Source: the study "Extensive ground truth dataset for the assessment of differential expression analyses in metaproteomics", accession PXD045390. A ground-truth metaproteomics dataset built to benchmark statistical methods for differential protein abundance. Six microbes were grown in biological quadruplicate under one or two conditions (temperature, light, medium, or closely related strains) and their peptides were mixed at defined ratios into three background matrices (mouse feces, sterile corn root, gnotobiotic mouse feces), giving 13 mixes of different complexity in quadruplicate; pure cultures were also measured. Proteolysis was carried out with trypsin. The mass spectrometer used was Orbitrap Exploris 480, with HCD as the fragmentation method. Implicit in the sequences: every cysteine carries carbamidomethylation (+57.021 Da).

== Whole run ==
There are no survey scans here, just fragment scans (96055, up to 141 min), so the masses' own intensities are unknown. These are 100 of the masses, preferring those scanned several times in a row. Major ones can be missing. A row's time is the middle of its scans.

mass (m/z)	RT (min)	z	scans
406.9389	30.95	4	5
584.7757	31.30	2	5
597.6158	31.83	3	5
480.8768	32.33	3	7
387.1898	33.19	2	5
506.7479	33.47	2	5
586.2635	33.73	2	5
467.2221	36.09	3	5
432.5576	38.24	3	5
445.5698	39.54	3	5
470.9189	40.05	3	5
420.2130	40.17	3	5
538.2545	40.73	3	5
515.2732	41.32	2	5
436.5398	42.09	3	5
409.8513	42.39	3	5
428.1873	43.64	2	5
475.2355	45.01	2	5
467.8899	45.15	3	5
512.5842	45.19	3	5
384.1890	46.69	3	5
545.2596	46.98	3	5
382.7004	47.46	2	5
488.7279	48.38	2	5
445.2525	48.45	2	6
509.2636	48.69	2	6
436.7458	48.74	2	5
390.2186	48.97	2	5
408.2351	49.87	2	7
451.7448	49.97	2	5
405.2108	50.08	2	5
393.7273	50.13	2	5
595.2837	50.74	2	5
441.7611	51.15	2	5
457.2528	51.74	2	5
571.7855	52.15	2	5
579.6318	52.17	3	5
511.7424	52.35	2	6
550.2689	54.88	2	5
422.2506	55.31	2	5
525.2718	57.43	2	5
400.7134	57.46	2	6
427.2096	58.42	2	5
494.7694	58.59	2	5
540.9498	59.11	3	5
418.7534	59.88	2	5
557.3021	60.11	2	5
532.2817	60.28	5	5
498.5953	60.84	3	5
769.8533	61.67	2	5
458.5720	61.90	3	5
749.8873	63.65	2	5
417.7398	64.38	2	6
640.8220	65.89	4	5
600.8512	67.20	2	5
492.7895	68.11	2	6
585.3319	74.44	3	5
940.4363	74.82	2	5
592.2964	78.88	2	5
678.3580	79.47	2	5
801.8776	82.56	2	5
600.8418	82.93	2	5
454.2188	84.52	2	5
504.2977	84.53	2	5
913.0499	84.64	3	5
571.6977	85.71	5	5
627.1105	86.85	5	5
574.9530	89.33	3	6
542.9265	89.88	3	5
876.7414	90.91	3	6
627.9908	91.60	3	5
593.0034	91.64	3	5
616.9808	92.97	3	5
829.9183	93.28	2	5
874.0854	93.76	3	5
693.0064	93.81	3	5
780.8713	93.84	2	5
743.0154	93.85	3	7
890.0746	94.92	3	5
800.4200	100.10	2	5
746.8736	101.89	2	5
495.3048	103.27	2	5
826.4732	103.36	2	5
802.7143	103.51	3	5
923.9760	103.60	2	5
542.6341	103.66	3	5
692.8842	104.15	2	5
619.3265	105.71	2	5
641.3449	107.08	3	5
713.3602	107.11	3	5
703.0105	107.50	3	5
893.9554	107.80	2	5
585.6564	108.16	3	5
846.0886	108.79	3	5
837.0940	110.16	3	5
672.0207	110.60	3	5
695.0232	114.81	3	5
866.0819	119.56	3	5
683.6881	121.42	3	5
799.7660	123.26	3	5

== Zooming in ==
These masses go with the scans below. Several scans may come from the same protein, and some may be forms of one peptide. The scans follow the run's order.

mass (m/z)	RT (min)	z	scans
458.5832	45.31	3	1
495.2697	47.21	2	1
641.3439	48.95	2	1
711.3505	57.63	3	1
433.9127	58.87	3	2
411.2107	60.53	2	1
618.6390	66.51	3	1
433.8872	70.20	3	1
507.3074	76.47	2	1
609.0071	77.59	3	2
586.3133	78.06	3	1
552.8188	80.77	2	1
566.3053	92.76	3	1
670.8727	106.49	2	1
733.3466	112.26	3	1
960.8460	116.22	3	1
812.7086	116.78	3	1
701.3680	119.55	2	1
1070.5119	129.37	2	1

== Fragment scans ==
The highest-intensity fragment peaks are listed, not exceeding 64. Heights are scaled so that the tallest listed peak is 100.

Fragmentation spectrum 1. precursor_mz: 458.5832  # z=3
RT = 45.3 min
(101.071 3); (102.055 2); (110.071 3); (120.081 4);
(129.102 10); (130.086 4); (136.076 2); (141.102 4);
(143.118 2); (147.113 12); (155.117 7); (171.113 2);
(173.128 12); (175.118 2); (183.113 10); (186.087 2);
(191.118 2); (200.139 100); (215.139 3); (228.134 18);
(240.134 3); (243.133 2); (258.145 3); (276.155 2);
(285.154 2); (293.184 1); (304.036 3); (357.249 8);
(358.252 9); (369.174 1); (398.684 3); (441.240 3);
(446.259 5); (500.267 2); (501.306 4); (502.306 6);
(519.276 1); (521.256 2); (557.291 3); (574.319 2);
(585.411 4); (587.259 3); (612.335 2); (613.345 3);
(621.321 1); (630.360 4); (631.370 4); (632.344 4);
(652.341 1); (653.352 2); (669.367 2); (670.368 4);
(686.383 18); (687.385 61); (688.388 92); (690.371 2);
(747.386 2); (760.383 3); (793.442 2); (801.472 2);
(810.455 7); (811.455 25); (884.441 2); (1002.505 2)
Peak annotations:
  147.113 y1 +K
  276.155 y2 +E
  446.259 y4 +GL
  574.319 y5 +Q
  760.383 y7 +AD
  1002.505 y9 +EI
  243.133 b2 +IE
  500.267 b4 +KE
  613.345 b5 +I
  129.102 y1-H2O
  130.086 y1-NH3
  258.145 y2-H2O
  557.291 y5-NH3
  621.321 y11-H2O(2+)
  215.139 a2
  101.071 Imm-Q
  102.055 Imm-E
Proposed peptide: IEKEIADQGLEK at M+1
How sure: 90%

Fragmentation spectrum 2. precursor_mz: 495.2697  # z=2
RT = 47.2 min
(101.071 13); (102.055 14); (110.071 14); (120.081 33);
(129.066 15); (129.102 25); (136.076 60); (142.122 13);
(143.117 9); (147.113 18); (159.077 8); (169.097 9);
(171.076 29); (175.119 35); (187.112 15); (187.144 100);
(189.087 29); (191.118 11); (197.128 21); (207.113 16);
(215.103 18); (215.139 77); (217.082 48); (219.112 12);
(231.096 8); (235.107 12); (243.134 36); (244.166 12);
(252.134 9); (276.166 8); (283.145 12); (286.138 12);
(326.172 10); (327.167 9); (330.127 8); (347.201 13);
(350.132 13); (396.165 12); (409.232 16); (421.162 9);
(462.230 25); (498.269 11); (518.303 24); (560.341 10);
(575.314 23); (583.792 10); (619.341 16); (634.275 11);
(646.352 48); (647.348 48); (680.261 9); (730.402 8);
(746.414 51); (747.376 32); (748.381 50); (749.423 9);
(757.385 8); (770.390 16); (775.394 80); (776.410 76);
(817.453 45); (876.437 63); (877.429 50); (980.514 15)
Peak annotations:
  175.119 y1 +R
  347.201 y3 +TA
  462.230 y4 +D
  575.314 y5 +I
  646.352 y6 +A
  775.394 y7 +E
  876.437 y8 +T
  215.139 b2 +IT
  757.385 y7-H2O
  197.128 b2-H2O
  326.172 b3-H2O
  187.144 a2
  102.055 Imm-E
Proposed peptide: ITEAIDTAR
How sure: 99%

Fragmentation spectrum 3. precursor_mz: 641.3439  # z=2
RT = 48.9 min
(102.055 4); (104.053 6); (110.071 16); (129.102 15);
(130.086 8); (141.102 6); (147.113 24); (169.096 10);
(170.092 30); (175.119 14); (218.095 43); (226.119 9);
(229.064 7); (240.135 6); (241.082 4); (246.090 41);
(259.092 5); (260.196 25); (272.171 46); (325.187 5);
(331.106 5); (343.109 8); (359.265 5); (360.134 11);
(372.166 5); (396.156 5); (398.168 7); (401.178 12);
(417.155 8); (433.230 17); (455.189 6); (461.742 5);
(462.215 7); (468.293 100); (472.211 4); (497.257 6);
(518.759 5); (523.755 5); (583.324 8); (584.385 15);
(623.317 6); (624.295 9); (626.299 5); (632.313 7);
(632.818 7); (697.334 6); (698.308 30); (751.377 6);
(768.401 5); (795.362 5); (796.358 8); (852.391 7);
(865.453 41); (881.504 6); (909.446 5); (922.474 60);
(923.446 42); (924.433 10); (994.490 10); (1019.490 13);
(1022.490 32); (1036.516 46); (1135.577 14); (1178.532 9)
Peak annotations:
  147.113 y1 +K
  260.196 y2 +L
  359.265 y3 +V
  584.385 y6 +PGA
  881.504 y9 +APE
  401.178 b3 +RED
  472.211 b4 +A
  698.308 b6 +PE
  795.362 b7 +P
  852.391 b8 +G
  462.215 b9(2+) +A
  1022.490 b10 +V
  1135.577 b11 +L
  129.102 y1-H2O
  130.086 y1-NH3
  455.189 b4-NH3
  994.490 a10
  226.119 int. PGA
  325.187 int. PGAV
  102.055 Imm-E
Proposed peptide: REDAPEPGAVLK
How sure: 99%
Likely interfering peptide: NMNGPQGDPVPR [z=2] - y1 175.119, b2 246.090, y2 272.171, b3 360.134, b4 417.155, y4 468.293, y5 583.324, y7 768.401, y8 865.453, y9 922.474, y10 1036.516

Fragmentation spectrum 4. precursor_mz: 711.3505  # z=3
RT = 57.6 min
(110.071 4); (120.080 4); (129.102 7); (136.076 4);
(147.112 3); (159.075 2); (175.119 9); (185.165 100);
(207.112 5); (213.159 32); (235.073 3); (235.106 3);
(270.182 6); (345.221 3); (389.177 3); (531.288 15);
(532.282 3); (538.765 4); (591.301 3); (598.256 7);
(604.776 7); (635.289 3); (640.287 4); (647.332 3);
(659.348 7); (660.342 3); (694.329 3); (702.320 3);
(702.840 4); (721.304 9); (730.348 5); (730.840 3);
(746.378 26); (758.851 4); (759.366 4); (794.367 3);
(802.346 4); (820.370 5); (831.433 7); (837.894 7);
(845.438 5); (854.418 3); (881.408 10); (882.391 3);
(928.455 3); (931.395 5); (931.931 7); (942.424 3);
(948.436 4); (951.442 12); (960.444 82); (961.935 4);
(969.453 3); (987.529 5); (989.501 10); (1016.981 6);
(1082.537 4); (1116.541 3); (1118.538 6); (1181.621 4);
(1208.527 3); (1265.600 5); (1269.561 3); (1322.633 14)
Peak annotations:
  175.119 y1 +R
  345.221 y3 +AV
  531.288 y5 +GE
  659.348 y6 +Q
  746.378 y7 +S
  845.438 y8 +V
  989.501 y10 +GS
  1118.538 y11 +E
  1265.600 y12 +F
  1322.633 y13 +G
  730.348 y14(2+) +H
  758.851 y15(2+) +G
  794.367 y16(2+) +A
  837.894 y17(2+) +S
  881.408 y18(2+) +S
  931.931 y19(2+) +T
  960.444 y20(2+) +G
  1016.981 y21(2+) +I
  213.159 b2 +VI
  270.182 b3 +G
  951.442 y20-H2O(2+)
  635.289 b14-H2O(2+)
  185.165 a2
  159.075 int. GT
  110.071 Imm-H
  120.080 Imm-F
Proposed peptide: VIGTSSAGHGFEGSVSQGEAVR
How sure: 99%

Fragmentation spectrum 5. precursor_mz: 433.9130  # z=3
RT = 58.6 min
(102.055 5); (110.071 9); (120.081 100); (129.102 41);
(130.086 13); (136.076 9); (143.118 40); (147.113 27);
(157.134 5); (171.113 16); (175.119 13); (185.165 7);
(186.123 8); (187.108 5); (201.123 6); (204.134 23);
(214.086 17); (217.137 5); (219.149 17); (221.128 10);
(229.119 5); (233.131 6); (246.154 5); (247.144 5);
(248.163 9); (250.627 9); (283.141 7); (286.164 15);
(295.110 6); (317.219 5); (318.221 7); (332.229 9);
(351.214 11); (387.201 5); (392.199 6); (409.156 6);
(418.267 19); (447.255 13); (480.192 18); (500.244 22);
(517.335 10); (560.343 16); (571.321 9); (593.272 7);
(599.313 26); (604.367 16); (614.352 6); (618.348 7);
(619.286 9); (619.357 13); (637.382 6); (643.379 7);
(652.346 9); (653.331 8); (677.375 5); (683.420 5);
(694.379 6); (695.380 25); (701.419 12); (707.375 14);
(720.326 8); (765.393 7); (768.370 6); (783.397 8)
Peak annotations:
  147.113 y1 +K
  248.163 y2 +T
  418.267 y4 +GL
  517.335 y5 +V
  604.367 y6 +S
  701.419 y7 +P
  351.214 y7(2+)
  229.119 b2 +LD
  500.244 b4 +RD
  250.627 b4(2+)
  599.313 b5 +V
  783.397 b7 +PS
  392.199 b7(2+)
  129.102 y1-H2O
  130.086 y1-NH3
  765.393 b7-H2O
  201.123 a2
  571.321 a5
Proposed peptide: LDRDVPSVGLTK
How sure: 99%
Likely interfering peptide: FM[+15.9949]NAIM[+15.9949]LDGKK [z=3] - b2 295.110, y3 332.229, b3 409.156, y4 447.255, b4 480.192, y5 560.343, b5 593.272, y6 707.375

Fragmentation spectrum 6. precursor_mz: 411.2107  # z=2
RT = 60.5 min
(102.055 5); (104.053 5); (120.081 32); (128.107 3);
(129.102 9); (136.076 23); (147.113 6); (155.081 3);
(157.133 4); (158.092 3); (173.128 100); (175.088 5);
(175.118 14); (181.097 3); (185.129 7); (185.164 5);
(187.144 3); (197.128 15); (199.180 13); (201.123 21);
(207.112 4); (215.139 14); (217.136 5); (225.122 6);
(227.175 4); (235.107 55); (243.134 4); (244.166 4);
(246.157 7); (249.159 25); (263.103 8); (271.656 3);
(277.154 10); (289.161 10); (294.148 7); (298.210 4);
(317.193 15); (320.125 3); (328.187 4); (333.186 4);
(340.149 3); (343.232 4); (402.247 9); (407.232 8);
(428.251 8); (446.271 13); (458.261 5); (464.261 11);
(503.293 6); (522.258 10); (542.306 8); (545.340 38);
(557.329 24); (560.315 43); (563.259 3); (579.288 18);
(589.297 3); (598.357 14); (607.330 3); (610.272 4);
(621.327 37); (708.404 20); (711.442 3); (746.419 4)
Peak annotations:
  175.118 y1 +R
  246.157 y2 +A
  317.193 y3 +A
  464.261 y4 +F
  579.288 y5 +D
  243.134 b2 +EL
  158.092 y1-NH3
  225.122 b2-H2O
  340.149 b3-H2O
  102.055 a1
  215.139 a2
  120.081 Imm-F
Proposed peptide: ELDFAAR
How sure: 45%
Other contenders: LEDFAAR - 35%; another sequence or form - 20%

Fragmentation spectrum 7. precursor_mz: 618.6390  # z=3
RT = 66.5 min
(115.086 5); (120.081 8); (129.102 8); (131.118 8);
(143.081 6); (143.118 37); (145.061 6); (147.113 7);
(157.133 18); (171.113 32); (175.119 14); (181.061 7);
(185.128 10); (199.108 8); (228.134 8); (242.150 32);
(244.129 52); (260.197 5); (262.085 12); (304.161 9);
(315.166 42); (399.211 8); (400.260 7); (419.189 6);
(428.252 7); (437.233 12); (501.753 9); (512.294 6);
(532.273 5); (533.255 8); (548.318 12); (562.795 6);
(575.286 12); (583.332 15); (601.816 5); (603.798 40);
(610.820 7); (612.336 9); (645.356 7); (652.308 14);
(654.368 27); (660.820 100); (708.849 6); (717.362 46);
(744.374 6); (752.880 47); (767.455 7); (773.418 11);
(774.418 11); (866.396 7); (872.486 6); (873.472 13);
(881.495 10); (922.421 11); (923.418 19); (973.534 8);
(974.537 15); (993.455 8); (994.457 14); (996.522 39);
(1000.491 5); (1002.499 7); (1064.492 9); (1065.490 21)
Peak annotations: no assignments
Proposed peptide: no peptide assigned

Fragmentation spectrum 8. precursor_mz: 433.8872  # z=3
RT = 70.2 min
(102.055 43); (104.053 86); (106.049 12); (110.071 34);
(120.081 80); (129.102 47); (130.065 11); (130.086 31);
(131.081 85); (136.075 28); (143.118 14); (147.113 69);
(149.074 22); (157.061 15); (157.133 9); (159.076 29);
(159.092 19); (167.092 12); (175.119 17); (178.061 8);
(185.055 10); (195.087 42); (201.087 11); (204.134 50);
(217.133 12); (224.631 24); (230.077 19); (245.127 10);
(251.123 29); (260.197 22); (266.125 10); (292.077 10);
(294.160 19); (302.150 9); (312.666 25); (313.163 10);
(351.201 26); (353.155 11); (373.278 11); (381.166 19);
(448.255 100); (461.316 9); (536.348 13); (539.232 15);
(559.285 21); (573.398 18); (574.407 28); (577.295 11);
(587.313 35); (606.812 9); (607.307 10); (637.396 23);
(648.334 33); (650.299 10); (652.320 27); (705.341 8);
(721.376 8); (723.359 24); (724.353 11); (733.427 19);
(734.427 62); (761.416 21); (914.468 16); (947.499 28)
Peak annotations:
  147.113 y1 +K
  204.134 y2 +G
  351.201 y3 +F
  448.255 y4 +P
  224.631 y4(2+)
  577.295 y5 +E
  648.334 y6 +A
  761.416 y7 +L
  947.499 y8 +W
  606.812 y11(2+) +AGH
  159.076 b2 +SA
  353.155 b4 +GH
  539.232 b5 +W
  652.320 b6 +L
  723.359 b7 +A
  129.102 y1-H2O
  130.086 y1-NH3
  559.285 y5-H2O
  705.341 b7-H2O
  131.081 a2
  167.092 int. GH-CO
  195.087 int. GH
  201.087 int. AE
  217.133 int. PF-CO
  245.127 int. PF
  266.125 int. AGH
  302.150 int. PFG
  381.166 int. GHW
  102.055 Imm-E
  110.071 Imm-H
  120.081 Imm-F
  159.092 Imm-W
Proposed peptide: SAGHWLAEPFGK
How sure: 99%

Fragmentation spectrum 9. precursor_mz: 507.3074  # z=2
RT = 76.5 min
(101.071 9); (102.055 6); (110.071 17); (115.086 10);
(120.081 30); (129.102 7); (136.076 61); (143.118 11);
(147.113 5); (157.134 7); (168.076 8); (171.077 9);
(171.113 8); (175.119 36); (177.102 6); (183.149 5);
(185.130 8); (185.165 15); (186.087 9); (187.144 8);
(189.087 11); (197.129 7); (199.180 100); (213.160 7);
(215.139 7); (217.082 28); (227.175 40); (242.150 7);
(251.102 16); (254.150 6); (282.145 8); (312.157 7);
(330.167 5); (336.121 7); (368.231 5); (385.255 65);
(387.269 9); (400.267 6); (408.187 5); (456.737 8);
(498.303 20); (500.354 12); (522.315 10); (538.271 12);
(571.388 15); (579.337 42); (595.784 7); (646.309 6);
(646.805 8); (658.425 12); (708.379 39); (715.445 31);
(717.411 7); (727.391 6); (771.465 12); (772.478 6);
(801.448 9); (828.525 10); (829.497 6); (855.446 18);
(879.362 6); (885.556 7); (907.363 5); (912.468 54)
Peak annotations:
  175.119 y1 +R
  387.269 y3 +LV
  500.354 y4 +L
  571.388 y5 +A
  658.425 y6 +S
  715.445 y7 +G
  828.525 y8 +L
  885.556 y9 +G
  186.087 b2 +QG
  168.076 b2-H2O
  282.145 b3-NH3
  101.071 a1
  498.303 p-H2O(2+)
Proposed peptide: QGLGSALLVR
How sure: 99%
Likely interfering peptide: ILTDYGFEGHPLR [z=3] - b2 227.175, y3 385.255, y4 522.315, y5 579.337, y6 708.379, y7 855.446, y8 912.468

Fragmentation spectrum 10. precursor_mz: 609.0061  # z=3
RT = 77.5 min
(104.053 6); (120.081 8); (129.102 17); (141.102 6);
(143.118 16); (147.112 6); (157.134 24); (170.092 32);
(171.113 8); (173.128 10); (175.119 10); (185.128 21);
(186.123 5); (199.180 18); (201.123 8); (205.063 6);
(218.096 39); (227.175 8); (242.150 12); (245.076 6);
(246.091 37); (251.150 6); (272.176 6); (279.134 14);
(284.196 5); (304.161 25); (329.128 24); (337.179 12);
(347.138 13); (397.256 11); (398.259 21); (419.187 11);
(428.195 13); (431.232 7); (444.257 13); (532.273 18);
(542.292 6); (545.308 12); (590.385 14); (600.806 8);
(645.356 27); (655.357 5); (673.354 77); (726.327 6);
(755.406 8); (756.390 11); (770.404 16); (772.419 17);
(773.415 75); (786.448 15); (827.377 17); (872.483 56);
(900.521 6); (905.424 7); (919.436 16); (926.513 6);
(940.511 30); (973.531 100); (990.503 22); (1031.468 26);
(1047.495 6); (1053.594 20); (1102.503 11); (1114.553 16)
Peak annotations:
  147.112 y1 +K
  673.354 y6
  337.179 y6(2+)
  772.419 y7 +V
  542.292 b6
  770.404 b8 +LD
  940.511 b10 +LG
  1053.594 b11 +I
  129.102 y1-H2O
  201.123 y2-NH3
  120.081 b3-H2O(2+)
Proposed peptide: KAGADVLDLGIVPDDKAK
How sure: 90%
Likely interfering peptide: NMTVQILDER [z=2] - y1 175.119, b2 246.091, y2 304.161, b3 347.138, y3 419.187, y4 532.273, y5 645.356, y6 773.415, y7 872.483, y8 973.531

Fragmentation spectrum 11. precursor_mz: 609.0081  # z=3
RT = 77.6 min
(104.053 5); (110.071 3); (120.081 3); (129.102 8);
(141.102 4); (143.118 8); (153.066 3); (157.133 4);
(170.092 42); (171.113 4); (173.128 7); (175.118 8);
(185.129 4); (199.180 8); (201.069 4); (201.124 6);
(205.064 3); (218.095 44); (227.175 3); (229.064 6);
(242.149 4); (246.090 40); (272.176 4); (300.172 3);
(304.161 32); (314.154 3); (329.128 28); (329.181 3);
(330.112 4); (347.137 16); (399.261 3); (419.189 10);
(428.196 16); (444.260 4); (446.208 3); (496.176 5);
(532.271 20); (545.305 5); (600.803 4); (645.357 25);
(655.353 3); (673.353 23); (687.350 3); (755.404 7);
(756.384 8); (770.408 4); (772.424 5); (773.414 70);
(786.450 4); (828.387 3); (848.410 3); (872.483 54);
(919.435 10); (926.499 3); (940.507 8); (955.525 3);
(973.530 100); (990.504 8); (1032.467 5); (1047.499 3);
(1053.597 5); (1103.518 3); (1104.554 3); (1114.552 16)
Same precursor as scan 10 and at about the same time. Recurring here: that scan's b8, b10, b11, y6 and y7.
Peak annotations:
  673.353 y6
  772.424 y7 +V
  770.408 b8
  940.507 b10 +LG
  1053.597 b11 +I
  129.102 y1-H2O
  201.124 y2-NH3
  755.404 y7-NH3
  120.081 b3-H2O(2+)
Proposed peptide: KAGADVLDLGIVPDDKAK
How sure: 60%
Other contenders: another sequence or form - 40%
Likely interfering peptide: NMTVQILDER [z=2] - y1 175.118, b2 246.090, y2 304.161, b3 347.137, y3 419.189, b4 446.208, y4 532.271, y5 645.357, b6 687.350, y6 773.414, y7 872.483, y8 973.530

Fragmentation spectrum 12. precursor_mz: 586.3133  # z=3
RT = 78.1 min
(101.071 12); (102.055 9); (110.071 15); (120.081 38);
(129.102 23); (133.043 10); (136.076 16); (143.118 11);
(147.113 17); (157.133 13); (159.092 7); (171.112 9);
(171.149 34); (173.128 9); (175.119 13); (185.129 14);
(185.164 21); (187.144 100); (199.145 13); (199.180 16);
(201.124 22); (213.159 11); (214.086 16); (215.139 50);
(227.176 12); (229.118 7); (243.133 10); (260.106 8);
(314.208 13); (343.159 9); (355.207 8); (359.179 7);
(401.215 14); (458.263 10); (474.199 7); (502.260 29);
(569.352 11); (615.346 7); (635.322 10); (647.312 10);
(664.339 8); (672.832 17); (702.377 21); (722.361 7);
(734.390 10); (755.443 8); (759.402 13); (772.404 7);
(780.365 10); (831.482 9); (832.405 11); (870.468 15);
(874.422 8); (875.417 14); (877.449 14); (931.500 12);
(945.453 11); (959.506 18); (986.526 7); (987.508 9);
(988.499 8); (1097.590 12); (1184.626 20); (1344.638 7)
Peak annotations:
  147.113 y1 +K
  355.207 y3 +AH
  755.443 y7
  870.468 y8 +D
  1097.590 y11 +GGL
  1184.626 y12 +S
  672.832 y13(2+) +C
  722.361 y14(2+) +V
  215.139 b2 +TI
  314.208 b3 +V
  129.102 y1-H2O
  187.144 a2
  343.159 int. GGLD
  110.071 Imm-H
  133.043 Imm-C(cam)
Proposed peptide: TIVVCSGGLDSVTLAHK
How sure: 99%

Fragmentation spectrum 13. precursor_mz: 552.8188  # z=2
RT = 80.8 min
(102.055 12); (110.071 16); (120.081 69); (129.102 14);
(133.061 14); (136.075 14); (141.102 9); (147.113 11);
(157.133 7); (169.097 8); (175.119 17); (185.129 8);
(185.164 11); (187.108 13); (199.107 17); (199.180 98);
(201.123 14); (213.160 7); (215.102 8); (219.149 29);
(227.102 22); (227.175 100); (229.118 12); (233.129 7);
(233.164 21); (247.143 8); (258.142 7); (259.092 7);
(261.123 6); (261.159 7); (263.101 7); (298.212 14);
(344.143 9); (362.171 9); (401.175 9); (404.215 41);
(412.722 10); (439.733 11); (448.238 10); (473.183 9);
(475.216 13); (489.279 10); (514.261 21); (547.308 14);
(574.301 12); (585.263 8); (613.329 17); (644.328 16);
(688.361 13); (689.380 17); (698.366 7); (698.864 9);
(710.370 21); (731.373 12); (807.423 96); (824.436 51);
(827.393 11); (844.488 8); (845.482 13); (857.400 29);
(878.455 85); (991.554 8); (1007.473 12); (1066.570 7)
Peak annotations:
  147.113 y1 +K
  448.238 y4 +DVS
  547.308 y5 +V
  710.370 y6 +Y
  807.423 y7 +P
  404.215 y7(2+)
  878.455 y8 +A
  439.733 y8(2+)
  227.175 b2 +LL
  298.212 b3 +A
  129.102 y1-H2O
  199.180 a2
  141.102 int. AP-CO
  157.133 int. LA-CO
  169.097 int. AP
  185.129 int. LA
  187.108 int. VS
  215.102 int. VD
  233.129 int. PY-CO
  261.123 int. PY
  475.216 int. PYVD
  136.075 Imm-Y
Proposed peptide: LLAPYVDVSK
How sure: 99%
Likely interfering peptide: RDEIVEDLNALDQK [z=3] - b3 401.175, b4 514.261, b5 613.329, y6 688.361, b7 857.400

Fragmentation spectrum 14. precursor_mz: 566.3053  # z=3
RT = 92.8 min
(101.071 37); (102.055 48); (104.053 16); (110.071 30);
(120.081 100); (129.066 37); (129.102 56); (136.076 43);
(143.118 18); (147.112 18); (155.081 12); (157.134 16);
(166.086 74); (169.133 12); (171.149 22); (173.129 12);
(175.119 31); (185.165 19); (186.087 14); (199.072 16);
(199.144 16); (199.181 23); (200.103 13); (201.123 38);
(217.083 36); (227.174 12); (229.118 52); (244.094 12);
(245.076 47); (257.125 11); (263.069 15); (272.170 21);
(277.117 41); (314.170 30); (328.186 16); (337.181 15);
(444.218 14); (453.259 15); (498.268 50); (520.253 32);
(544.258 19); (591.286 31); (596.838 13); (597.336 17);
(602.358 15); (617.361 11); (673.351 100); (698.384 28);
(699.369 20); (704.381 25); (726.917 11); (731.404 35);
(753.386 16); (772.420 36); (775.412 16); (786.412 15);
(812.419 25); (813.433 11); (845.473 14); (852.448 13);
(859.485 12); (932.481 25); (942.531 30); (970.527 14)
Against scan 10, the neutral mass is about 128.10 Da lighter. The peaks in common include scan 10's y1, y6, y6(2+) and y7. Moved by the same mass: scan 10's b10 to 812.419 (b9 here).
Peak annotations:
  147.112 y1 +K
  673.351 y6
  337.181 y6(2+)
  772.420 y7 +V
  942.531 y9 +GI
  813.433 y16(2+)
  129.066 b2 +AG
  200.103 b3 +A
  812.419 b9
  129.102 y1-H2O
  201.123 y2-NH3
  101.071 a2
  244.094 int. GAD
  328.186 int. DVL
Proposed peptide: AGADVLDLGIVPDDKAK
How sure: 90%

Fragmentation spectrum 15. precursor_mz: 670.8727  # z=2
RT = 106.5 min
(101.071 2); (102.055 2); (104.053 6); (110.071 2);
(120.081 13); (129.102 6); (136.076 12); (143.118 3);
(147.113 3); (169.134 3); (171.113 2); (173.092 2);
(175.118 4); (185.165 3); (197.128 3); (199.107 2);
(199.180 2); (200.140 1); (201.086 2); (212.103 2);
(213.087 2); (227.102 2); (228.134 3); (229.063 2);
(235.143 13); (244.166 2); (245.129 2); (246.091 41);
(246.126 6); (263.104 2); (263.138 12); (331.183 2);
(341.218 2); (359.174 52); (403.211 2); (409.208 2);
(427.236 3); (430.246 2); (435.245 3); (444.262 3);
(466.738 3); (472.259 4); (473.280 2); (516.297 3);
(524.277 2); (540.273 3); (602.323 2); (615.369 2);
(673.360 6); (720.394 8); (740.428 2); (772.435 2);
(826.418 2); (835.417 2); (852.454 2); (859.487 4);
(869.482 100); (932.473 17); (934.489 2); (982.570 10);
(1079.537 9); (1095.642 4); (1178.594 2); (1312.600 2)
Peak annotations:
  175.118 y1 +R
  473.280 y4 +ALN
  602.323 y5 +E
  673.360 y6 +A
  772.435 y7 +V
  869.482 y8 +P
  435.245 y8(2+)
  982.570 y9 +L
  1095.642 y10 +L
  246.091 b2 +MN
  359.174 b3 +L
  472.259 b4 +L
  852.454 y8-NH3
  229.063 b2-NH3
  331.183 a3
  444.262 a4
  143.118 int. VA-CO
  169.134 int. PV-CO
  171.113 int. VA
  173.092 int. AE-CO
  197.128 int. PV
  200.140 int. NL-CO
  201.086 int. AE
  228.134 int. NL
  341.218 int. NLL
  102.055 Imm-E
  104.053 Imm-M
Proposed peptide: MNLLPVAEALNR
How sure: 99%
Likely interfering peptide: YVFPDPVTEFK [z=2] - y1 147.113, b2 263.138, y6 720.394, y7 835.417, y8 932.473, y9 1079.537

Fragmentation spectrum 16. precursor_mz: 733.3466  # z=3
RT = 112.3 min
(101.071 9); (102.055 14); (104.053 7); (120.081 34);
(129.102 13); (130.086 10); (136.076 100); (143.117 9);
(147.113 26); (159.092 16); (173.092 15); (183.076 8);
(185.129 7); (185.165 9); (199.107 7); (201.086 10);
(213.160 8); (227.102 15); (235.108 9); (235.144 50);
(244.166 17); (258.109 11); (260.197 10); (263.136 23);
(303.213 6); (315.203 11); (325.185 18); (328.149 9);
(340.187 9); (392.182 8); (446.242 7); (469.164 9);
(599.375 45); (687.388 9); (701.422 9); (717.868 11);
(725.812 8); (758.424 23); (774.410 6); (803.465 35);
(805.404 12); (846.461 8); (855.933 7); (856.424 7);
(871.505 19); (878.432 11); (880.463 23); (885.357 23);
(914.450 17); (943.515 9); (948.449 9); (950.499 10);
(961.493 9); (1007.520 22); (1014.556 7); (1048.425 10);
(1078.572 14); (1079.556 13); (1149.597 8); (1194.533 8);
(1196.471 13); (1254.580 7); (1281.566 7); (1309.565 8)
Peak annotations: no assignments
Proposed peptide: no peptide assigned
Part of the spectrum fits: YVEGGSYEYAAGM[+15.9949]GFPELIK [z=3] - y1 147.113, y2 260.197, b3 392.182, y5 599.375, y7 803.465, b8 885.357, y8 950.499, y9 1007.520, b9 1048.425, y11 1149.597

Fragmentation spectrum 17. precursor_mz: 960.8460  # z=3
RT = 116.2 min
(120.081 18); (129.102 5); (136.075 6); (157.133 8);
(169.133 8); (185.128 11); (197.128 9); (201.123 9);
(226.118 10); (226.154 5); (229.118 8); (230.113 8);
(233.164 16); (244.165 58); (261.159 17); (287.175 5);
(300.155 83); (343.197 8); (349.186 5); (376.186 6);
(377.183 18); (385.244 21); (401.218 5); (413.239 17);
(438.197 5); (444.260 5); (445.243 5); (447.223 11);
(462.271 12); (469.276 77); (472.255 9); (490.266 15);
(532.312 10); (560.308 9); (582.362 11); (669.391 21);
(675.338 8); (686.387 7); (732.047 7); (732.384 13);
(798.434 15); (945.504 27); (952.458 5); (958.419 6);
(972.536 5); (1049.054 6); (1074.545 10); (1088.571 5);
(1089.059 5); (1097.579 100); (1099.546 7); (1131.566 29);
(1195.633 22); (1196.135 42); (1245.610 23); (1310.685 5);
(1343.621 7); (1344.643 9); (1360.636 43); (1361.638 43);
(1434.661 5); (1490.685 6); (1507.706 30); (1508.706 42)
Peak annotations:
  972.536 y9
  1049.054 y20(2+)
  1097.579 y21(2+) +P
  1195.633 y23(2+) +PV
  261.159 b2 +IF
  490.266 b5 +TGA
  686.387 b7 +PV
  1088.571 y21-H2O(2+)
  1089.059 y21-NH3(2+)
  401.218 b4-H2O
  472.255 b5-H2O
  233.164 a2
  462.271 a5
  226.118 int. GAP
  230.113 int. TGA
  300.155 int. IEG
  377.183 int. FTGA
  438.197 int. PPGAD
  120.081 Imm-F
  1196.135 y23(2+) M+1
Proposed peptide: IFTGAPVPPGADSVLLQEDAEKIEGGIR at M+1
How sure: 60%
Other contenders: another sequence or form - 40%

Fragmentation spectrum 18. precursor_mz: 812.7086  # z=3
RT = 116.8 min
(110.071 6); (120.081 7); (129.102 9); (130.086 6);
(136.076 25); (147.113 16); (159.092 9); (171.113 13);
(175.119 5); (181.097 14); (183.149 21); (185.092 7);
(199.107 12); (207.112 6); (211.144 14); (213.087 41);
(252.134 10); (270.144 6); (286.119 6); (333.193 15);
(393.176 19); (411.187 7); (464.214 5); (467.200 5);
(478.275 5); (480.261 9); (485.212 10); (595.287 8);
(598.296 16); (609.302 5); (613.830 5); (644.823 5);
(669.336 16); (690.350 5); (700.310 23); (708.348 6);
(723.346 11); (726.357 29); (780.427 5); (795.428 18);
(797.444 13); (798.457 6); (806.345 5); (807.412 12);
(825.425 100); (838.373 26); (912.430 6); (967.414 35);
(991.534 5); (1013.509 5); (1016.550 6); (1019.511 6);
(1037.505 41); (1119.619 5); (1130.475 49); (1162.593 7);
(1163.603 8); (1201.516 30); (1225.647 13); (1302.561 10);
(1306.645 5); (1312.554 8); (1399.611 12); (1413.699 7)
Peak annotations:
  147.113 y1 +K
  333.193 y2 +W
  480.261 y3 +F
  595.287 y4 +D
  723.346 y5 +Q
  838.373 y6 +D
  967.414 y7 +E
  1130.475 y8 +Y
  1201.516 y9 +A
  1302.561 y10 +T
  1399.611 y11 +P
  700.310 y11(2+)
  806.345 y13(2+) +PD
  485.212 b4
  598.296 b5 +L
  669.336 b6 +A
  726.357 b7 +G
  825.425 b8 +V
  1037.505 b10 +PD
  1306.645 b13 +PTA
  129.102 y1-H2O
  130.086 y1-NH3
  467.200 b4-H2O
  708.348 b7-H2O
  807.412 b8-H2O
  609.302 b12-H2O(2+)
  644.823 b13-H2O(2+)
  171.113 int. PT-CO
  181.097 int. PT-H2O
  185.092 int. PD-CO
  199.107 int. PT
  213.087 int. PD
  252.134 int. PTA-H2O
  270.144 int. PTA
  411.187 int. PDPT
  110.071 Imm-H
  120.081 Imm-F
  136.076 Imm-Y
  159.092 Imm-W
Proposed peptide: EAFHLAGVPDPTAYEDQDFWK
How sure: 99%

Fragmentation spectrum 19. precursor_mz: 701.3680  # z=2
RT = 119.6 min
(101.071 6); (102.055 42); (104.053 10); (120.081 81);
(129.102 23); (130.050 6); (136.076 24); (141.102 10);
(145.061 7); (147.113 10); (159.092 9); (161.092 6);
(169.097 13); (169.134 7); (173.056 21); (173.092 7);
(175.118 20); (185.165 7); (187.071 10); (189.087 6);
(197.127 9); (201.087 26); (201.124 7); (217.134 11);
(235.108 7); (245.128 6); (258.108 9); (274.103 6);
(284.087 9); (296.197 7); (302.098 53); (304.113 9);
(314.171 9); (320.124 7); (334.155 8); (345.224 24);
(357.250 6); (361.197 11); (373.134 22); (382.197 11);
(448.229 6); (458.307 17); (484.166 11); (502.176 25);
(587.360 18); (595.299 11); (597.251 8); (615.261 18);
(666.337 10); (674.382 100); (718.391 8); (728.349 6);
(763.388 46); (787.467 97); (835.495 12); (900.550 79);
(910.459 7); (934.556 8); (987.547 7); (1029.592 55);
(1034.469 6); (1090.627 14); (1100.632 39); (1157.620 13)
Peak annotations:
  175.118 y1 +R
  345.224 y3 +GL
  458.307 y4 +I
  674.382 y6 +SE
  787.467 y7 +L
  900.550 y8 +L
  1029.592 y9 +E
  1100.632 y10 +A
  173.056 b2 +DG
  302.098 b3 +E
  373.134 b4 +A
  502.176 b5 +E
  615.261 b6 +L
  728.349 b7 +L
  284.087 b3-H2O
  484.166 b5-H2O
  597.251 b6-H2O
  145.061 a2
  274.103 a3
  173.092 int. EA-CO
  187.071 int. GE
  201.087 int. EA
  201.124 int. LS
  258.108 int. GEA
  314.171 int. AEL
  102.055 Imm-E
Proposed peptide: DGEAELLSEIGLR
How sure: 99%
Likely interfering peptide: GVPVVTYESEEFPAFWSR [z=3] - y3 448.229, y4 595.299, y5 666.337, y6 763.388, y7 910.459

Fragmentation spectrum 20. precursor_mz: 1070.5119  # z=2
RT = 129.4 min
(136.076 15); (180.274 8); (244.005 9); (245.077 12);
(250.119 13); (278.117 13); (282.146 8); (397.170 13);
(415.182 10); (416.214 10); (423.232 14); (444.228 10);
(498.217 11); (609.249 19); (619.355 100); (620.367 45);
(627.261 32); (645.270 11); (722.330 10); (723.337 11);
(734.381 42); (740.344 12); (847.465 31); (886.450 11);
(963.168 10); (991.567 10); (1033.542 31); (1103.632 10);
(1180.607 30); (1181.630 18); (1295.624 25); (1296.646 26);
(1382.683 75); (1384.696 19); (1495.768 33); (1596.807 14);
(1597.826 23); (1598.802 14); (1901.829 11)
Peak annotations:
  423.232 y3 +FTR
  619.355 y5 +PV
  734.381 y6 +D
  847.465 y7 +I
  1033.542 y8 +W
  1180.607 y9 +F
  1295.624 y10 +D
  1382.683 y11 +S
  1495.768 y12 +I
  1596.807 y13 +T
  415.182 b4
  645.270 b6 +ET
  282.146 b3-H2O
  397.170 b4-H2O
  627.261 b6-H2O
  740.344 b7-H2O
  245.077 int. DE
Proposed peptide: EGLDETISDFWIDPVFTR
How sure: 99%

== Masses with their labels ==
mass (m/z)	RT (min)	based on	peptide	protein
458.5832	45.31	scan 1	IEKEIADQGLEK at M+1	Acetyltransferase (Q1MHJ1)
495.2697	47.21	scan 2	ITEAIDTAR	moeA
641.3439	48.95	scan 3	REDAPEPGAVLK	moeA
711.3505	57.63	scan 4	VIGTSSAGHGFEGSVSQGEAVR	moeA
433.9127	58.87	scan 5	LDRDVPSVGLTK	Acetyltransferase (Q1MHJ1)
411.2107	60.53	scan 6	ELDFAAR (only a guess)	queC, if the peptide is right
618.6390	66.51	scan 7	unknown	-
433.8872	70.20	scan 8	SAGHWLAEPFGK	moeA
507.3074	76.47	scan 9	QGLGSALLVR	Acetyltransferase (Q1MHJ1)
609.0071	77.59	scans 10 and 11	KAGADVLDLGIVPDDKAK	moeA
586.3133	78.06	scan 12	TIVVCSGGLDSVTLAHK	queC
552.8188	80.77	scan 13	LLAPYVDVSK	queC
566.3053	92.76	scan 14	AGADVLDLGIVPDDKAK	moeA
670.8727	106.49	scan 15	MNLLPVAEALNR	moeA
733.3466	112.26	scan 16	unknown	-
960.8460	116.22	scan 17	IFTGAPVPPGADSVLLQEDAEKIEGGIR at M+1 (uncertain)	moeA, if the peptide is right
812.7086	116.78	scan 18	EAFHLAGVPDPTAYEDQDFWK	queC
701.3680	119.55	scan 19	DGEAELLSEIGLR	Acetyltransferase (Q1MHJ1)
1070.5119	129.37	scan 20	EGLDETISDFWIDPVFTR	Acetyltransferase (Q1MHJ1)

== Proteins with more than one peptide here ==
- Scans 1, 5, 9, 19 and 20: 5 peptides of Acetyltransferase (RL2080, Q1MHJ1, Rhizobium johnstonii). These scans cover residues 17-29, 79-118 and 152-163 of its 177 residues.
- Scans 2, 3, 4, 8, 10, 14 and 15: 7 peptides of Molybdopterin molybdenumtransferase (moeA, Q1MGD9, Rhizobium johnstonii). These scans cover residues 1-12, 61-94, 212-238 and 353-364 of its 406 residues. Scans 11 and 17 may belong here too.
- Scans 12, 13 and 18: 3 peptides of 7-cyano-7-deazaguanine synthase (queC, Q1MBE0, Rhizobium johnstonii). These scans cover residues 3-19, 156-165 and 204-224 of its 236 residues. Scan 6 may belong here too.